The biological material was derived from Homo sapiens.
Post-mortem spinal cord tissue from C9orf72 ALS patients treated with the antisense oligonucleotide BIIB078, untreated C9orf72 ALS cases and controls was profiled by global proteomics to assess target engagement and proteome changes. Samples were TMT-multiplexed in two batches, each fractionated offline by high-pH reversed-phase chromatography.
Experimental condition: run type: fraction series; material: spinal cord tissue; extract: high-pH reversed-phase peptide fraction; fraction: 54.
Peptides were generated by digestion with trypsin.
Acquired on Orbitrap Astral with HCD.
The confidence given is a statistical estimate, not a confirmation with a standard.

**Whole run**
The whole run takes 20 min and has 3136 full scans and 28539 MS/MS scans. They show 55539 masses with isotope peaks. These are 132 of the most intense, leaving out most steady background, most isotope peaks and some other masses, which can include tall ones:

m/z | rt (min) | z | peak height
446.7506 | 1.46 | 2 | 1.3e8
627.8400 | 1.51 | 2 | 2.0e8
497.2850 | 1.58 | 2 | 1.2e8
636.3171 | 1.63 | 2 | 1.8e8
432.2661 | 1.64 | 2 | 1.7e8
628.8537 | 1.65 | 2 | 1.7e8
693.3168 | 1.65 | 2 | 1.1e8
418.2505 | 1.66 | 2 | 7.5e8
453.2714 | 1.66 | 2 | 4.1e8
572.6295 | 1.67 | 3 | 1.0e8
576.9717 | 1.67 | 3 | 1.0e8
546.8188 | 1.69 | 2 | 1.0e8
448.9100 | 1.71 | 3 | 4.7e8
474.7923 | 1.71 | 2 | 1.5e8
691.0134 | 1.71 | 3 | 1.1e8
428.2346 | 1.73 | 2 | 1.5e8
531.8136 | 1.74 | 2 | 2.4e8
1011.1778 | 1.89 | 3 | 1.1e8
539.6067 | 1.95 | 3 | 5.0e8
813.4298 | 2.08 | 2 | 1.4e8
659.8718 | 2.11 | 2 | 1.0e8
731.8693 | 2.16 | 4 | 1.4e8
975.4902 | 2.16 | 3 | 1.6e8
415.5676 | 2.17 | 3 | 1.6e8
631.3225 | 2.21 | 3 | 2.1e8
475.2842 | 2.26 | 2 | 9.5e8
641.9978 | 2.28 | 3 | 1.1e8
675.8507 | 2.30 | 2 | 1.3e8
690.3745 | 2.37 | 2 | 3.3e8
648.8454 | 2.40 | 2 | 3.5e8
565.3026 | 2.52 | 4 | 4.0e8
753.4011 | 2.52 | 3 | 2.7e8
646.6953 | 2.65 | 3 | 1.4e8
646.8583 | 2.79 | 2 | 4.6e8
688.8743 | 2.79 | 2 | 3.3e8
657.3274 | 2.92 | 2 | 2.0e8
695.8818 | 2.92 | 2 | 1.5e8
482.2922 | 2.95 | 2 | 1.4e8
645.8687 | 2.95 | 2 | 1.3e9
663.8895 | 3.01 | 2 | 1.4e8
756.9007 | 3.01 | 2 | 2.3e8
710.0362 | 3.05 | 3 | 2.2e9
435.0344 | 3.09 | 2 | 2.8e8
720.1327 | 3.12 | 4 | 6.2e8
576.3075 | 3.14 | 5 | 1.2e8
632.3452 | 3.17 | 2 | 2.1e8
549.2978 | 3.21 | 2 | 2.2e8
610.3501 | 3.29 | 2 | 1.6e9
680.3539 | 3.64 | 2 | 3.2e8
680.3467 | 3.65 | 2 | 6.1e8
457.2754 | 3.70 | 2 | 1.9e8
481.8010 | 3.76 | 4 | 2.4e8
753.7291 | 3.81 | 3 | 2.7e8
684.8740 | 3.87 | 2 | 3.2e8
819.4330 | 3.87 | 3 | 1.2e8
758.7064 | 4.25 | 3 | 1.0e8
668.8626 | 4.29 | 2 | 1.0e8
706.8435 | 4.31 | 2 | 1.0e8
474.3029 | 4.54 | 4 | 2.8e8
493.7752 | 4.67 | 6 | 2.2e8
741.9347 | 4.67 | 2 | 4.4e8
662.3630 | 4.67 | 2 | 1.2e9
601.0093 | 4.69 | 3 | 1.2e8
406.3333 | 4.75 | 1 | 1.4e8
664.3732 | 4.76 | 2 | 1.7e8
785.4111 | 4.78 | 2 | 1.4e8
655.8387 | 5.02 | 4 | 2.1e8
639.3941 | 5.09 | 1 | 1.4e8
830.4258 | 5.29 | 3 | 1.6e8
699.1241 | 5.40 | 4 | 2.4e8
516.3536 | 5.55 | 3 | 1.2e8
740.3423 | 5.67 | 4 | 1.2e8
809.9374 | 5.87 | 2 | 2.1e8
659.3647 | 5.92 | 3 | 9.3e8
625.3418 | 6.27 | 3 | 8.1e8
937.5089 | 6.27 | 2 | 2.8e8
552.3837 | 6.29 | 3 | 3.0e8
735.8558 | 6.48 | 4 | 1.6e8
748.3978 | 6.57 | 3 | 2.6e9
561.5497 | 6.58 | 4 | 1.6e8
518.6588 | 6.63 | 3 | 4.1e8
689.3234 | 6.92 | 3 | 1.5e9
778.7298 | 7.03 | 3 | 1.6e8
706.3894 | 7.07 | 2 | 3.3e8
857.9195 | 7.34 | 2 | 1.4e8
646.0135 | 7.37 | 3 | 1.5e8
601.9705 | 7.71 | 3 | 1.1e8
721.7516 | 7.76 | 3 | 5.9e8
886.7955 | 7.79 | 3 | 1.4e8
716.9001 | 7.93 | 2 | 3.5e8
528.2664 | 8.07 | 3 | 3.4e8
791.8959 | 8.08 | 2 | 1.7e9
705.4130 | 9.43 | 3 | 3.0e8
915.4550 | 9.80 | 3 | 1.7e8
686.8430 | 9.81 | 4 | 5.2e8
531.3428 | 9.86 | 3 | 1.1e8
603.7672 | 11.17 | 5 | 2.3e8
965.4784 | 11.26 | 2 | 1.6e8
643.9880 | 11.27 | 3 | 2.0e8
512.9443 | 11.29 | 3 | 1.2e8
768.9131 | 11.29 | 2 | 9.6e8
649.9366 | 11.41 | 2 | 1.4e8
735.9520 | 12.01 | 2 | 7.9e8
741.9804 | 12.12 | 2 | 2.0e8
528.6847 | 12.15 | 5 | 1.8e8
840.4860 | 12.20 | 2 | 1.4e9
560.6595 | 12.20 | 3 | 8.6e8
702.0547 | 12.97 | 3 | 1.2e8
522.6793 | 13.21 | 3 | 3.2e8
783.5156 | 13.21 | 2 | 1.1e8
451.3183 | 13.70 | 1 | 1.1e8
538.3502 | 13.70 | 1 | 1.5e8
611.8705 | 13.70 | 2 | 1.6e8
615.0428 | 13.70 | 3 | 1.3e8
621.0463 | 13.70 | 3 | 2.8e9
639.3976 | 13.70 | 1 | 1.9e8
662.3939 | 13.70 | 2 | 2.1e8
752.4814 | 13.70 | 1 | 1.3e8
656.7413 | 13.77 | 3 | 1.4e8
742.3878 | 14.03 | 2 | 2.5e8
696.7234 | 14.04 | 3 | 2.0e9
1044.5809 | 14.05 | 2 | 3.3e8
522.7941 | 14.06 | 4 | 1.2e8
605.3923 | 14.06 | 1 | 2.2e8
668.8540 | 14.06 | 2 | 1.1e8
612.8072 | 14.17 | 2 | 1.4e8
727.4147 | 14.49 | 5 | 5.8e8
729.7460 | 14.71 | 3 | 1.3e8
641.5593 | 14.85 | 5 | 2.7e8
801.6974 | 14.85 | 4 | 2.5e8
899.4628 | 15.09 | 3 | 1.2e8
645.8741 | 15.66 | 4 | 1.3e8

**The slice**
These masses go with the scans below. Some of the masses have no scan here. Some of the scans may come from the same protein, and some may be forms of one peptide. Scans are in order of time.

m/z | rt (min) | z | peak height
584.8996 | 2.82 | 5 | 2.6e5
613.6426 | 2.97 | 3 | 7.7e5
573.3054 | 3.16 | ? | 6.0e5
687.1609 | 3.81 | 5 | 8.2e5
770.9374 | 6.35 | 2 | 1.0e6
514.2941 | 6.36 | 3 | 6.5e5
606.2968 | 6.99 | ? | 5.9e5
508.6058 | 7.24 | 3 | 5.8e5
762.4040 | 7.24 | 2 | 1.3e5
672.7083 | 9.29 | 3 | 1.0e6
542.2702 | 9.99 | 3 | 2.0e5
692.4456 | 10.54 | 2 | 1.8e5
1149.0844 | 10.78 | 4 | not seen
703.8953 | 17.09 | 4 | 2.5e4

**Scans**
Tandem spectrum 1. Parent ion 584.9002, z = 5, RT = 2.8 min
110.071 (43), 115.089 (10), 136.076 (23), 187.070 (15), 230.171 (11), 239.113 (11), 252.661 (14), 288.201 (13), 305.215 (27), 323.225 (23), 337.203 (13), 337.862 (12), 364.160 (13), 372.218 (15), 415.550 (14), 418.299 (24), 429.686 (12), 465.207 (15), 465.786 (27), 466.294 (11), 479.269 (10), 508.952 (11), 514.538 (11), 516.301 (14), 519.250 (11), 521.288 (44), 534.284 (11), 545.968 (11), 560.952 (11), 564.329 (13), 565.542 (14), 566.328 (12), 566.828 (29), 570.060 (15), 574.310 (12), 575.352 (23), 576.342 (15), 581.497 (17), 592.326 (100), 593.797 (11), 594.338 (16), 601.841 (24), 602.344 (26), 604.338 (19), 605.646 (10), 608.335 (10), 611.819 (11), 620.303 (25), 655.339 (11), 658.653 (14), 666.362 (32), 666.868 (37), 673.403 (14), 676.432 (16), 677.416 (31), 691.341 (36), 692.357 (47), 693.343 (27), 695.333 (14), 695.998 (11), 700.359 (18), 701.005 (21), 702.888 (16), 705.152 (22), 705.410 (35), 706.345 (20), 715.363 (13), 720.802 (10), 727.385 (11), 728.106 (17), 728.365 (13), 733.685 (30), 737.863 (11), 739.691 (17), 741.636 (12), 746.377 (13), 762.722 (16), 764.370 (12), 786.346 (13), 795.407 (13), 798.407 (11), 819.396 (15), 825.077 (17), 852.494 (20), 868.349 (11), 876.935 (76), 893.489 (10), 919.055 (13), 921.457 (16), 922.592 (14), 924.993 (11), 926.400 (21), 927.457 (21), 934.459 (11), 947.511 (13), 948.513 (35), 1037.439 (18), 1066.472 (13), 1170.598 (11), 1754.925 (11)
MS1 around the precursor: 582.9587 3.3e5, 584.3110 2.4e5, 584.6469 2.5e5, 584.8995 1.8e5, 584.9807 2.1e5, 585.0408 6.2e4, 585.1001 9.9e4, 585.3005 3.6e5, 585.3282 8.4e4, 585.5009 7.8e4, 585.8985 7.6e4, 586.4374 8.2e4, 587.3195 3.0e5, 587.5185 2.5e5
Marked peaks: 677.416 y3 +PEK(tmtpro) | 465.786 y5++ +PR | 566.328 y7++ +SN | 601.841 y8++ +A | 666.362 y9++ +E | 746.377 y10++ +C(cam) | 521.288 b2 +(tmtpro)-SE | 592.326 b3 +A | 705.410 b4 +L | 715.363 b10++ | 737.863 y10-NH3++ | 819.396 y11-NH3++ | 574.310 b3-H2O | 564.329 a3 | 581.497 prec-NH3^5 | 364.160 internal PEH | 465.207 internal PEHT | 110.071 imm H | 136.076 imm Y | 305.215 intact tag | 602.344 y8++ isotope | 666.868 y9++ isotope
Likeliest peptide: (tmtpro)-SEALPEHTPYC(cam)EASNPRPEK(tmtpro) [strong, 90%]
Source protein: Centrosomal protein of 170 kDa protein B (CEP170B, Q9Y4F5)

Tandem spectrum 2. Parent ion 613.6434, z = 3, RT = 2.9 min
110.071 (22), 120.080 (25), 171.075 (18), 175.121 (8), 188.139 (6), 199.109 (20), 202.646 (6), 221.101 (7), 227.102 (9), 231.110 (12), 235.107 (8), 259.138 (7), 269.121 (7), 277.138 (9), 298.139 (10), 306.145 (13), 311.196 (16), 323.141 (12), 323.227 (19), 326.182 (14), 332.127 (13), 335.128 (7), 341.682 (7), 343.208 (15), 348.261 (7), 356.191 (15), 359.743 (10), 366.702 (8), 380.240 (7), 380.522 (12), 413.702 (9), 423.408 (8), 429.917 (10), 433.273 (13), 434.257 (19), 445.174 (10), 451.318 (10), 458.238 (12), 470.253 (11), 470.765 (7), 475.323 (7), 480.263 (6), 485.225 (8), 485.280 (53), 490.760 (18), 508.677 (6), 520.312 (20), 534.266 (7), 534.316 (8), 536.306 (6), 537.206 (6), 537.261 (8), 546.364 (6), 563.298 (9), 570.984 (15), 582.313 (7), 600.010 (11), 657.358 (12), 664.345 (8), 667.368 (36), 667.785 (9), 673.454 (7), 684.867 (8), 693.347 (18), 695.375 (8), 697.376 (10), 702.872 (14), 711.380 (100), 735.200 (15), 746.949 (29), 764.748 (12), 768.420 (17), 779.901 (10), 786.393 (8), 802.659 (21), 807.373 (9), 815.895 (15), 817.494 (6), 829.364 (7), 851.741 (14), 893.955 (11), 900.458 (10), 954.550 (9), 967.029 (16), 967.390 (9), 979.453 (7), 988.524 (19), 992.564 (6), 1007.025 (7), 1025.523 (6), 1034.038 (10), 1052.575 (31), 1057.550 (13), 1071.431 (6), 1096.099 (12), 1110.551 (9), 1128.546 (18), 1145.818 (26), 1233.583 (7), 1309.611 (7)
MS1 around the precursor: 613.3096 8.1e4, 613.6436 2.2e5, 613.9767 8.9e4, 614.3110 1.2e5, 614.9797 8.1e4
Marked peaks: 175.121 y1 +R | 343.208 y3 +PA | 485.280 y5 +AA | 711.380 y7 +PE | 356.191 y7++ | 413.702 y8++ +D | 433.273 b2 +(tmtpro)-AG | 520.312 b3 +S | 667.368 b4 +F | 768.420 b5 +T | 1128.546 b9 | 326.182 y3-NH3 | 1110.551 b9-H2O | 348.261 a1 | 298.139 internal PEA | 306.145 internal FTG | 537.261 internal PEAAPA | 120.080 imm F
Likeliest peptide: (tmtpro)-AGSFTGTSDPEAAPAR [very strong, 99%]
Source protein: Centrosomal protein of 170 kDa protein B (CEP170B, Q9Y4F5)

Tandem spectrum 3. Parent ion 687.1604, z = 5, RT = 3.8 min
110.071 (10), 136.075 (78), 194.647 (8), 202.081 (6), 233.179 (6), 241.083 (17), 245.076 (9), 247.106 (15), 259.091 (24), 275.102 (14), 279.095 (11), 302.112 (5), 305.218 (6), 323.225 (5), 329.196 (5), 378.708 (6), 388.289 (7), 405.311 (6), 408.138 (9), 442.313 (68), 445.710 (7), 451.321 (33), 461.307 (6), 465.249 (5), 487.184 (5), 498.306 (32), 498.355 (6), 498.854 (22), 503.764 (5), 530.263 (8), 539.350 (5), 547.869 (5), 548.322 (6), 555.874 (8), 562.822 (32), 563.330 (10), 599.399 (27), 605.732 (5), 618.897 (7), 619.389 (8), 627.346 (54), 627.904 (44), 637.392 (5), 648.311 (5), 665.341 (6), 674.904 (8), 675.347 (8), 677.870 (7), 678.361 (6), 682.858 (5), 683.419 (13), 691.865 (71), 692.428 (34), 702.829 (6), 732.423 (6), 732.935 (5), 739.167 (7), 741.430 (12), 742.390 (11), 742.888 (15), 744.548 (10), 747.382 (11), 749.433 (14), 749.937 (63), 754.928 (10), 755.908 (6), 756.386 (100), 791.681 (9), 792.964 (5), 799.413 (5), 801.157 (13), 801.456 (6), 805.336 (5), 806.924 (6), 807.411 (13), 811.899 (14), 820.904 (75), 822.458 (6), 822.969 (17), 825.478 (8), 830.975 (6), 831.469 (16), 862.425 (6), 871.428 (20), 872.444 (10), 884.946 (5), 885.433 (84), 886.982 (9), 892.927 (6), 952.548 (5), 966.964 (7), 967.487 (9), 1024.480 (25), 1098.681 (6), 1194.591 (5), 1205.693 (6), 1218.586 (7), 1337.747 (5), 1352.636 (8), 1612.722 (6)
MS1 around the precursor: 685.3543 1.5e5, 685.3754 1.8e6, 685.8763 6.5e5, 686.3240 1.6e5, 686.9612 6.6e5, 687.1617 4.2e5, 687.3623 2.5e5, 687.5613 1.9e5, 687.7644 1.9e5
Marked peaks: 451.321 y1 +K(tmtpro) | 442.313 y2++ +K(tmtpro) | 498.854 y3++ +L | 555.874 y4++ +N | 599.399 y5++ +S | 627.904 y6++ +G | 692.428 y7++ +E | 749.937 y8++ +D | 831.469 y9++ +Y | 1218.586 y15++ | 498.306 b3++ +(tmtpro)-K(tmtpro)EE | 562.822 b4++ +E | 627.346 b5++ +E | 691.865 b6++ +E | 756.386 b7++ +E | 820.904 b8++ +E | 885.433 b9++ +E | 966.964 b10++ +Y | 1024.480 b11++ +D | 618.897 y6-H2O++ | 619.389 y6-NH3++ | 683.419 y7-H2O++ | 741.430 y8-NH3++ | 822.458 y9-H2O++ | 822.969 y9-NH3++ | 886.982 y10-H2O++ | 682.858 b6-H2O++ | 747.382 b7-H2O++ | 811.899 b8-H2O++ | 202.081 internal SN | 241.083 internal EE-H2O | 245.076 internal DE | 259.091 internal EE | 279.095 internal YD | 408.138 internal EYD | 136.075 imm Y
Likeliest peptide: (tmtpro)-K(tmtpro)EEEEEEEEYDEGSNLK(tmtpro)K(tmtpro) picked at isotope +1 [very strong, 99%]
Source protein: Malectin (MLEC, Q14165)

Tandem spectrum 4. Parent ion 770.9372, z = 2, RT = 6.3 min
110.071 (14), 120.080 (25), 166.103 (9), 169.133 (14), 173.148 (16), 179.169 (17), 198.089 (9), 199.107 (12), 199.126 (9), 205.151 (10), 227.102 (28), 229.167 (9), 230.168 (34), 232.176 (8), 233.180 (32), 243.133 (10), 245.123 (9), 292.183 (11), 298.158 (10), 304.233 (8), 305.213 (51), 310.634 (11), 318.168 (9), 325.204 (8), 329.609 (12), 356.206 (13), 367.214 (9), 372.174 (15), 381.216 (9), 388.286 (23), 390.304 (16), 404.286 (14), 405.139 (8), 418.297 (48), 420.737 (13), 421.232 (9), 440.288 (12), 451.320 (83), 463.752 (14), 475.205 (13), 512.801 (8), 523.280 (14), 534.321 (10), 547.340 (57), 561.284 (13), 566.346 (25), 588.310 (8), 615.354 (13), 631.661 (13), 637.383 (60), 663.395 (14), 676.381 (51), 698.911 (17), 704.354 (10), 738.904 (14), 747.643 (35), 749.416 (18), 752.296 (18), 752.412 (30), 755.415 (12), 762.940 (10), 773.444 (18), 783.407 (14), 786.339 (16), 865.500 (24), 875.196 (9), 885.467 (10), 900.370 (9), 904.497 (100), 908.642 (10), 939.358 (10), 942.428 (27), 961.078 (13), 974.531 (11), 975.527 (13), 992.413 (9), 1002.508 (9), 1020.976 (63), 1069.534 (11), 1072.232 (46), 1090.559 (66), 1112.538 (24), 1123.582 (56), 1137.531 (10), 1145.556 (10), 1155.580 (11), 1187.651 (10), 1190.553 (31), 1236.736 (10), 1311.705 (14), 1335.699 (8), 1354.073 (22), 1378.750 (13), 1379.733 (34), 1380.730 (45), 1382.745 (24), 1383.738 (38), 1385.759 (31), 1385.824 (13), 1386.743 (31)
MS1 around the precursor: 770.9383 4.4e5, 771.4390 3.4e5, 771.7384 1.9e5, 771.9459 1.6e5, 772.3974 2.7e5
Marked peaks: 451.320 y1 +K(tmtpro) | 566.346 y2 +D | 637.383 y3 +A | 752.412 y4 +D | 865.500 y5 +L | 1123.582 y7 +EE | 418.297 b1 +(tmtpro)-L | 547.340 b2 +E | 676.381 b3 +E | 904.497 b5 +LD | 975.527 b6 +A | 1090.559 b7 +D | 390.304 a1 | 372.174 internal EEL | 305.213 intact tag
Likeliest peptide: (tmtpro)-LEELDADK(tmtpro) [very strong, 99%]
Source protein: ATP-binding cassette sub-family F member 2 (ABCF2, Q9UG63)

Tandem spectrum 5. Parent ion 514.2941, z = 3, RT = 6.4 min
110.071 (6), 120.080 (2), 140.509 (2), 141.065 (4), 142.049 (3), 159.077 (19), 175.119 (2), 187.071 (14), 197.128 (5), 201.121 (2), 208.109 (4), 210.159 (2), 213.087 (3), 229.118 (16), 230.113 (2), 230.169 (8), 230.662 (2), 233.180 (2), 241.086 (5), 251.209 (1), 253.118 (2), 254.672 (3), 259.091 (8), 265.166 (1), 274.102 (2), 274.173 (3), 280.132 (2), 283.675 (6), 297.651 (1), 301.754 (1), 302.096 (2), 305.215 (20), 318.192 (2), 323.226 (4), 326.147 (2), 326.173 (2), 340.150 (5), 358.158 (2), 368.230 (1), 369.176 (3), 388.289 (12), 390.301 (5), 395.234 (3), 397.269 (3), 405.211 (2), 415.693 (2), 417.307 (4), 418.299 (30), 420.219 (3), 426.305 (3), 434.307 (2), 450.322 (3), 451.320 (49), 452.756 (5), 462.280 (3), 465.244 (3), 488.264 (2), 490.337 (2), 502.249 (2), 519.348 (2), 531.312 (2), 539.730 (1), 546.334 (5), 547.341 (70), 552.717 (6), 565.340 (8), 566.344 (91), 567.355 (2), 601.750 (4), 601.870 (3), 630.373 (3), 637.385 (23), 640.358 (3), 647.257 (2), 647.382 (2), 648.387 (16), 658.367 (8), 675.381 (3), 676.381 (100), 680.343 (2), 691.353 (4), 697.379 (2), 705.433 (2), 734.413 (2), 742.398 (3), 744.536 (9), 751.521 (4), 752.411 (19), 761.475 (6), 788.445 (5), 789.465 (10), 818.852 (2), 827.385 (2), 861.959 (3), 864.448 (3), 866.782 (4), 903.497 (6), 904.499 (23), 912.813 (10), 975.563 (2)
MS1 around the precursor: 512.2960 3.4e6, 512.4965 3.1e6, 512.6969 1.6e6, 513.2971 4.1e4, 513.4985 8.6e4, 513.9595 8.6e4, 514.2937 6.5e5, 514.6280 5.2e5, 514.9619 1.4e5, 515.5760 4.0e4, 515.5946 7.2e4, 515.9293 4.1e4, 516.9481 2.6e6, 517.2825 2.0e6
Same neutral mass as scan 4, at another charge and at about the same time. The peaks in common include scan 4's b1, b2, b3, b5, y1, y2, y3 and y4.
Marked peaks: 451.320 y1 +K(tmtpro) | 566.344 y2 +D | 283.675 y2++ | 637.385 y3 +A | 752.411 y4 +D | 418.299 b1 +(tmtpro)-L | 547.341 b2 +E | 676.381 b3 +E | 789.465 b4 +L | 904.499 b5 +D | 658.367 b3-H2O | 390.301 a1 | 519.348 a2 | 648.387 a3 | 761.475 a4 | 159.077 internal DA-CO | 187.071 internal DA | 201.121 internal LD-CO | 229.118 internal LD | 259.091 internal EE | 302.096 internal DAD | 340.150 internal ELD-H2O | 358.158 internal ELD | 305.215 intact tag
Likeliest peptide: (tmtpro)-LEELDADK(tmtpro) [very strong, 99%]
Source protein: ATP-binding cassette sub-family F member 2 (ABCF2, Q9UG63)

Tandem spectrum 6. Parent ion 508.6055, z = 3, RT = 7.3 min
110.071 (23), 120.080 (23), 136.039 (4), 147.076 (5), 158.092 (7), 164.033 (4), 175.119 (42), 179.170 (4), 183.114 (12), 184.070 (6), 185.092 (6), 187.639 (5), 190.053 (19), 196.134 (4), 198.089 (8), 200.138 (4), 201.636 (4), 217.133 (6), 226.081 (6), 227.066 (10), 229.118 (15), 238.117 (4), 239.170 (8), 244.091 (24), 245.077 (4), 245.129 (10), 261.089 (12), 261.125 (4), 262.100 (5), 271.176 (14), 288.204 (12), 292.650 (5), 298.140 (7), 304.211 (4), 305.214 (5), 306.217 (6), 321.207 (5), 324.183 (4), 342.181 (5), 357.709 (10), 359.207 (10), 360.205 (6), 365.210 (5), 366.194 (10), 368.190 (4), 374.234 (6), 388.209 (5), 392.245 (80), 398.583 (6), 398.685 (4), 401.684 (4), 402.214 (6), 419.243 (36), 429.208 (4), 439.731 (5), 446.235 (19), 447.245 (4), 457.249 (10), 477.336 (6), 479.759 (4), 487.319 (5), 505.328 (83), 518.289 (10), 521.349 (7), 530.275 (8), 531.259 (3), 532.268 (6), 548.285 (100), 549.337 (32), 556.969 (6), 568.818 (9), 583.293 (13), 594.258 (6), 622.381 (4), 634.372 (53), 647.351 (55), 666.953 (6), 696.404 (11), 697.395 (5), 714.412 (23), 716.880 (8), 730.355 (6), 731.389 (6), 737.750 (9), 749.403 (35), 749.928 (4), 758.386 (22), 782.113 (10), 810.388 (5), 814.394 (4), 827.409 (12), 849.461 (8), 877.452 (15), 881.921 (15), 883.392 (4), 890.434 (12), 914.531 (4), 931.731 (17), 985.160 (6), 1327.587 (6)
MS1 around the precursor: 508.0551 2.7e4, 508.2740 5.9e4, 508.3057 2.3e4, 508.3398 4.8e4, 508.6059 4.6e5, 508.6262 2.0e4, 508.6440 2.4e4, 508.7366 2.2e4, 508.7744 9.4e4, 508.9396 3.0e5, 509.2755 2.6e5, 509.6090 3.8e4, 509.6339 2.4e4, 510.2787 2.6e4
Marked peaks: 175.119 y1 +R | 288.204 y2 +L | 419.243 y3 +M | 548.285 y4 +E | 647.351 y5 +V | 324.183 y5++ | 388.209 y6++ +Q | 890.434 y7 +D | 392.245 b1 +(tmtpro)-S | 505.328 b2 +L | 634.372 b3 +E | 749.403 b4 +D | 877.452 b5 +Q | 158.092 y1-NH3 | 271.176 y2-NH3 | 402.214 y3-NH3 | 530.275 y4-H2O | 531.259 y4-NH3 | 758.386 y6-NH3 | 487.319 b2-H2O | 731.389 b4-H2O | 477.336 a2 | 849.461 a5 | 227.066 internal ED-H2O | 229.118 internal VE | 244.091 internal DQ | 245.077 internal ED | 261.089 internal EM | 305.214 intact tag
Likeliest peptide: (tmtpro)-SLEDQVEMLR [very strong, 99%]
Source protein: Glucosidase 2 subunit beta (PRKCSH, P14314)

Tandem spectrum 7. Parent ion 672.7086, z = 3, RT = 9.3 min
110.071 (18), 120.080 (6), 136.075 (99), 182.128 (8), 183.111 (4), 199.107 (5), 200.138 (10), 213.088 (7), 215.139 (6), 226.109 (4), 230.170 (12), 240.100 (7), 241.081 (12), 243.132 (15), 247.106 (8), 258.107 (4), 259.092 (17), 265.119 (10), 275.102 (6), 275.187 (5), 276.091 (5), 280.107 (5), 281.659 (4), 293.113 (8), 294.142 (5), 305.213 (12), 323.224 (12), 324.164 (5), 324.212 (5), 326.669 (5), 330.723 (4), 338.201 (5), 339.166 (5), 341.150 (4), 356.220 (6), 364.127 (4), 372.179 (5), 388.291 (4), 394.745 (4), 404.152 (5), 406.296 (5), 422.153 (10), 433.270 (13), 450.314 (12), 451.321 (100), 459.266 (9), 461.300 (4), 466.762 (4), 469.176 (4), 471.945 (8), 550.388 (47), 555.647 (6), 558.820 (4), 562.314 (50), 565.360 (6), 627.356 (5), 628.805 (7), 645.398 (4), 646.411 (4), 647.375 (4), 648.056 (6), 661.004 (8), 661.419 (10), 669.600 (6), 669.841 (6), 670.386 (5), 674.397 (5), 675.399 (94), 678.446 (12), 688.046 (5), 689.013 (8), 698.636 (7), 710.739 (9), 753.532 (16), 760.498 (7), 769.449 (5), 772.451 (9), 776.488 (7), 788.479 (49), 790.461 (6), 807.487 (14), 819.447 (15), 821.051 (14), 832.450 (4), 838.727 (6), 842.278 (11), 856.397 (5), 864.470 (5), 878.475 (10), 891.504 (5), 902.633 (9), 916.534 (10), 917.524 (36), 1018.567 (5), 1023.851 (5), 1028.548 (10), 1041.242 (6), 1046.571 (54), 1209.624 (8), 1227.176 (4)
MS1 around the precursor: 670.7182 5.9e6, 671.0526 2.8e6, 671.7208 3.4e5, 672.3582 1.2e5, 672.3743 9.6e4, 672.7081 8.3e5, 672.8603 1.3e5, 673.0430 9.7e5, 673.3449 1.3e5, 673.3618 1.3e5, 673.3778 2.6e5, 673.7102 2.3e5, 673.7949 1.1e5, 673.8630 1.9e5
Marked peaks: 451.321 y1 +K(tmtpro) | 550.388 y2 +V | 678.446 y3 +Q | 807.487 y4 +E | 433.270 b1 +(tmtpro)-Q | 562.314 b2 +E | 675.399 b3 +L | 788.479 b4 +L | 917.524 b5 +E | 1046.571 b6 +E | 1209.624 b7 +Y | 661.419 y3-NH3 | 790.461 y4-NH3 | 1028.548 b6-H2O | 1018.567 a6 | 215.139 internal EL-CO | 240.100 internal EQ-H2O | 241.081 internal EE-H2O | 243.132 internal EL | 258.107 internal EQ | 259.092 internal EE | 265.119 internal EY-CO | 275.102 internal EY-H2O | 293.113 internal EY | 356.220 internal ELL | 422.153 internal EEY | 136.075 imm Y | 305.213 intact tag
Likeliest peptide: (tmtpro)-QELLEEYEQVK(tmtpro) [very strong, 99%]
Source protein: Katanin p60 ATPase-containing subunit A-like 1 (KATNAL1, Q9BW62)

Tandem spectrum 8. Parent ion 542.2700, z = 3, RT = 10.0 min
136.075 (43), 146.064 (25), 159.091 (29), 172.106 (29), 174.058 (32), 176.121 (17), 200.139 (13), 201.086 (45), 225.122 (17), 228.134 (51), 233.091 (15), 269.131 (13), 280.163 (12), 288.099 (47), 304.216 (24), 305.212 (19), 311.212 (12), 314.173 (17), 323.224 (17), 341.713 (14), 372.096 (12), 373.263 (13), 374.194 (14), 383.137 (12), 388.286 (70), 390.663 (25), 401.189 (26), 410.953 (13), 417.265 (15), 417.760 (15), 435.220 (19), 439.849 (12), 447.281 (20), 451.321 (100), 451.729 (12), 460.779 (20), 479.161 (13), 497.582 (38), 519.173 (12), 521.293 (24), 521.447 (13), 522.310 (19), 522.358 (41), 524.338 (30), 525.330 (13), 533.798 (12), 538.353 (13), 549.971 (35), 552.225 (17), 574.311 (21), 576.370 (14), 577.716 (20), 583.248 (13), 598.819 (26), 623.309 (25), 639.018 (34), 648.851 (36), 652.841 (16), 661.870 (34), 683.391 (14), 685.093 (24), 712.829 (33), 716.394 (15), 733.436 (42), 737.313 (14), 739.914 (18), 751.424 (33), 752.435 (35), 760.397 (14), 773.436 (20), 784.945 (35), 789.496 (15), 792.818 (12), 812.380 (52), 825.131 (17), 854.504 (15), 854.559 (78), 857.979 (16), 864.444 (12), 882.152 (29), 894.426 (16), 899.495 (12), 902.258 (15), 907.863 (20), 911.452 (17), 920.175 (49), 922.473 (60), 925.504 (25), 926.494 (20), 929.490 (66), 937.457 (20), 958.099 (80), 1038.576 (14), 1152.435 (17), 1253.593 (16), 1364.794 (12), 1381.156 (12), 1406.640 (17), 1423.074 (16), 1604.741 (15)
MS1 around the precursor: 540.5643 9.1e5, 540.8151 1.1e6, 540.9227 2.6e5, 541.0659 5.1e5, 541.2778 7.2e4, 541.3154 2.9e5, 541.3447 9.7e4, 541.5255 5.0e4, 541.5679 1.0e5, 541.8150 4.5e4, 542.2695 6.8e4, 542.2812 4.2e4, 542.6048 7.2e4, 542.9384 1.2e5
Marked peaks: 451.321 y1 +K(tmtpro) | 522.358 y2 +A | 751.424 y4 +DN | 911.452 y5 +C(cam) | 174.058 b1 +(ac)-M | 288.099 b2 +N | 401.189 b3 +L | 894.426 y5-NH3 | 583.248 b5-H2O | 146.064 a1 | 305.212 intact tag
Likeliest peptide: (ac)-MNLAEIC(cam)DNAK(tmtpro) [strong, 90%]
Source protein: Katanin p60 ATPase-containing subunit A-like 1 (KATNAL1, Q9BW62)

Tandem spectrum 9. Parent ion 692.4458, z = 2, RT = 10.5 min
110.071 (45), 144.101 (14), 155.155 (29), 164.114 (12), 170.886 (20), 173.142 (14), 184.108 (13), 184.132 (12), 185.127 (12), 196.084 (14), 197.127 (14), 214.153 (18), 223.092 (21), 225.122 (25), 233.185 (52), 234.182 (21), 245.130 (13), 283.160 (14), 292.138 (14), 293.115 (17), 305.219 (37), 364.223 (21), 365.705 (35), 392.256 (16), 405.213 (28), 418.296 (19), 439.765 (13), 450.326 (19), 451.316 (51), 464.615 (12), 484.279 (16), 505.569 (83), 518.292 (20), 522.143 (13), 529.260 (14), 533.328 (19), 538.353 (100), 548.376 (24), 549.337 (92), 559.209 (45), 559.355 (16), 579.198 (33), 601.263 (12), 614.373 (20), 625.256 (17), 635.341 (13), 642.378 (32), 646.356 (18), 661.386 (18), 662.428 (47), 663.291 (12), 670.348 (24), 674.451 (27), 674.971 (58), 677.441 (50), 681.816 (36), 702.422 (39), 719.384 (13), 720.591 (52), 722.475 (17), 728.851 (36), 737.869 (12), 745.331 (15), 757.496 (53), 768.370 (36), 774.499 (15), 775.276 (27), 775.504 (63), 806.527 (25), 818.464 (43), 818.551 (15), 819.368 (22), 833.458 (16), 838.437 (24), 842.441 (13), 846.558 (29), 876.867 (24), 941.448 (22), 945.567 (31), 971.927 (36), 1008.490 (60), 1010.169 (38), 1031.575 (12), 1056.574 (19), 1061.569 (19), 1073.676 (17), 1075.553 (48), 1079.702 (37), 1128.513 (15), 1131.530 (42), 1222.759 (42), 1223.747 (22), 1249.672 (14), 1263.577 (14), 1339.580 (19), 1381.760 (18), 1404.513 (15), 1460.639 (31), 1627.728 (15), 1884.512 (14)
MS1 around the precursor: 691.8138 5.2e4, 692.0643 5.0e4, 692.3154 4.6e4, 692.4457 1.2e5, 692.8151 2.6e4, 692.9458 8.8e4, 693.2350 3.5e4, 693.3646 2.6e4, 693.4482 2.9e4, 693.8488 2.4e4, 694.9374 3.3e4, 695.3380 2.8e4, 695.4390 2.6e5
Marked peaks: 451.316 y1 +K(tmtpro) | 538.353 y2 +S | 722.475 y4 +LA | 418.296 b1 +(tmtpro)-L | 549.337 b2 +M | 662.428 b3 +L | 775.504 b4 +L | 846.558 b5 +A | 757.496 b4-H2O | 818.551 a5
Likeliest peptide: (tmtpro)-LMLLASK(tmtpro) [very strong, 98%]
Source protein: Probable ATP-dependent RNA helicase DDX60-like (DDX60L, Q5H9U9) (or a close relative)

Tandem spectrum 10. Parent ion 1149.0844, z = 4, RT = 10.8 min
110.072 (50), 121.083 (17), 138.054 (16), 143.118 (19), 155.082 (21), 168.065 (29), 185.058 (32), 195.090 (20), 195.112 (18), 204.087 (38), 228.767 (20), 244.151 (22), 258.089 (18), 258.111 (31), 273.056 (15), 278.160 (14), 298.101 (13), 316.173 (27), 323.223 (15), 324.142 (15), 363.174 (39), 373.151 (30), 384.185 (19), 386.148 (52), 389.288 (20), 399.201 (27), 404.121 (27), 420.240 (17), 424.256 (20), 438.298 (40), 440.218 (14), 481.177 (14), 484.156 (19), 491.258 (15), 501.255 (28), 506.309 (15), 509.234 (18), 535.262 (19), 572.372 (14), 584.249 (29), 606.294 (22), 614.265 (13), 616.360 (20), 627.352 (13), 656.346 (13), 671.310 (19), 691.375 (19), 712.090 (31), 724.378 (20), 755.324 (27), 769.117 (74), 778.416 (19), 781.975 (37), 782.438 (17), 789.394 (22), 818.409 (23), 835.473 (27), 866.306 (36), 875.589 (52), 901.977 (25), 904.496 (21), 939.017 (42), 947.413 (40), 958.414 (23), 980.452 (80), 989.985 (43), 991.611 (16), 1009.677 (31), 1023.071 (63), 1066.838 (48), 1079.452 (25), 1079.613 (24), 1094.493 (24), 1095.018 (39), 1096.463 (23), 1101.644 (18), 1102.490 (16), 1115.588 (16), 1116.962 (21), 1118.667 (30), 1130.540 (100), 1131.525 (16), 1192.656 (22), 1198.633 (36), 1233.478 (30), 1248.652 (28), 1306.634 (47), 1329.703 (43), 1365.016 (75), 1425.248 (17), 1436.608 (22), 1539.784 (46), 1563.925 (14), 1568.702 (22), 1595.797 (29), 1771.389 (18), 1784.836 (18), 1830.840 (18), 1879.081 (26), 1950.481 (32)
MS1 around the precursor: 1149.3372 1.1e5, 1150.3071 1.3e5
Marked peaks: 875.589 y5 | 438.298 y5++ | 1118.667 y7 +QD | 781.975 y11++ | 939.017 y14++ +GQE | 1023.071 y16++ +PA | 1079.613 y17++ +L | 1329.703 y21++ | 420.240 b1 +(tmtpro)-D | 616.360 b3 +VP | 1130.540 b7 | 1101.644 y7-NH3 | 1192.656 y19-NH3++ | 1306.634 b9-H2O | 363.174 internal PHQ | 386.148 internal PC(cam)Q | 404.121 internal C(cam)QD | 491.258 internal PPPAQ | 509.234 internal PPAQD | 110.072 imm H
Likeliest peptide: (tmtpro)-DVPPC(cam)QEPPPAQDLSPC(cam)QDLPAGQEPLPHQDPLLTK(tmtpro) [strong, 90%]
Source protein: Regulator of G-protein signaling 3 (RGS3, P49796)

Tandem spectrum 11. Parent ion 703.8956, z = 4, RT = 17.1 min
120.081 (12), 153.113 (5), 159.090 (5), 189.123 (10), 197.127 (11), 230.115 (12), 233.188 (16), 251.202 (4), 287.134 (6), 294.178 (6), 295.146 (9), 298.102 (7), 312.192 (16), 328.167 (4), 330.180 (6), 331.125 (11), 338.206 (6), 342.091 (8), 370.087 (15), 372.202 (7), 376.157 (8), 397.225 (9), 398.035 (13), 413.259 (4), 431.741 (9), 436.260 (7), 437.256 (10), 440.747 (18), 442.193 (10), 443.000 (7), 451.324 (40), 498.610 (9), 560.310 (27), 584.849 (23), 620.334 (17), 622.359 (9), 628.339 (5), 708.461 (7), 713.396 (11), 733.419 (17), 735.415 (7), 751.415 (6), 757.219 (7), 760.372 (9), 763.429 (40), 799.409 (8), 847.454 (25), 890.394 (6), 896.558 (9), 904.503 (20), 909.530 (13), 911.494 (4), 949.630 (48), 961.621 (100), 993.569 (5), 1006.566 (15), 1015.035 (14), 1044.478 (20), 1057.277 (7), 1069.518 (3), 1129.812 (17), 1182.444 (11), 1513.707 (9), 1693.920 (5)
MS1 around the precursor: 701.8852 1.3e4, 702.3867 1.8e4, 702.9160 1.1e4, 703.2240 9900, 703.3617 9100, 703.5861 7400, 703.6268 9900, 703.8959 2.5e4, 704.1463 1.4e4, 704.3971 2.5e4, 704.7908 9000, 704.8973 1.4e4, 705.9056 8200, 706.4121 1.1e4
Marked peaks: 451.324 y1 +K(tmtpro) | 713.396 y3 +MM | 909.530 y5 +PV | 1006.566 y6 +P | 436.260 b1 +(tmtpro)-M | 620.334 b3 +PS | 733.419 b4 +L | 993.569 b6 +FI | 1693.920 b13 | 120.081 imm F
Likeliest peptide: (tmtpro)-MPSLFISGLSDQLIPPVMMK(tmtpro) [strong, 90%]
Source protein: Protein ABHD13 (ABHD13, Q7L211)

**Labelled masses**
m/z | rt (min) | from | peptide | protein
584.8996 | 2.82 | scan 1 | (tmtpro)-SEALPEHTPYC(cam)EASNPRPEK(tmtpro) | CEP170B
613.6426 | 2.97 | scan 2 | (tmtpro)-AGSFTGTSDPEAAPAR | CEP170B
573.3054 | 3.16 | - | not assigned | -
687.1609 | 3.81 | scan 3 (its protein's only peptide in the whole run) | (tmtpro)-K(tmtpro)EEEEEEEEYDEGSNLK(tmtpro)K(tmtpro) picked at isotope +1 | MLEC (rests on one peptide)
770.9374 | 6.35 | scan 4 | (tmtpro)-LEELDADK(tmtpro) | ABCF2
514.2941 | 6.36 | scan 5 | (tmtpro)-LEELDADK(tmtpro) | ABCF2
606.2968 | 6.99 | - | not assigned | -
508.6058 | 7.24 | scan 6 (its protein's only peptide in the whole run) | (tmtpro)-SLEDQVEMLR | PRKCSH (rests on one peptide)
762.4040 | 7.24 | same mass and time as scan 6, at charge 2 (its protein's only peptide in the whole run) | (tmtpro)-SLEDQVEMLR | PRKCSH (rests on one peptide)
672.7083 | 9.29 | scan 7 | (tmtpro)-QELLEEYEQVK(tmtpro) | KATNAL1
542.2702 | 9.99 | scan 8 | (ac)-MNLAEIC(cam)DNAK(tmtpro) | KATNAL1
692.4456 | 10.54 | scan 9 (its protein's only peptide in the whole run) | (tmtpro)-LMLLASK(tmtpro) | DDX60L (or a close relative) (rests on one peptide)
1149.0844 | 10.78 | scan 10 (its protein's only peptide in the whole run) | (tmtpro)-DVPPC(cam)QEPPPAQDLSPC(cam)QDLPAGQEPLPHQDPLLTK(tmtpro) | RGS3 (rests on one peptide)
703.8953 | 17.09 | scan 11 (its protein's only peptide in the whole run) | (tmtpro)-MPSLFISGLSDQLIPPVMMK(tmtpro) | ABHD13 (rests on one peptide)

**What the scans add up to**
- Scans 1 and 2: 2 peptides of Centrosomal protein of 170 kDa protein B (CEP170B, Q9Y4F5). These scans cover residues 131-150 and 1177-1192 of its 1589 residues.
- Scans 7 and 8: 2 peptides of Katanin p60 ATPase-containing subunit A-like 1 (KATNAL1, Q9BW62). These scans cover residues 1-11 and 57-67 of its 490 residues.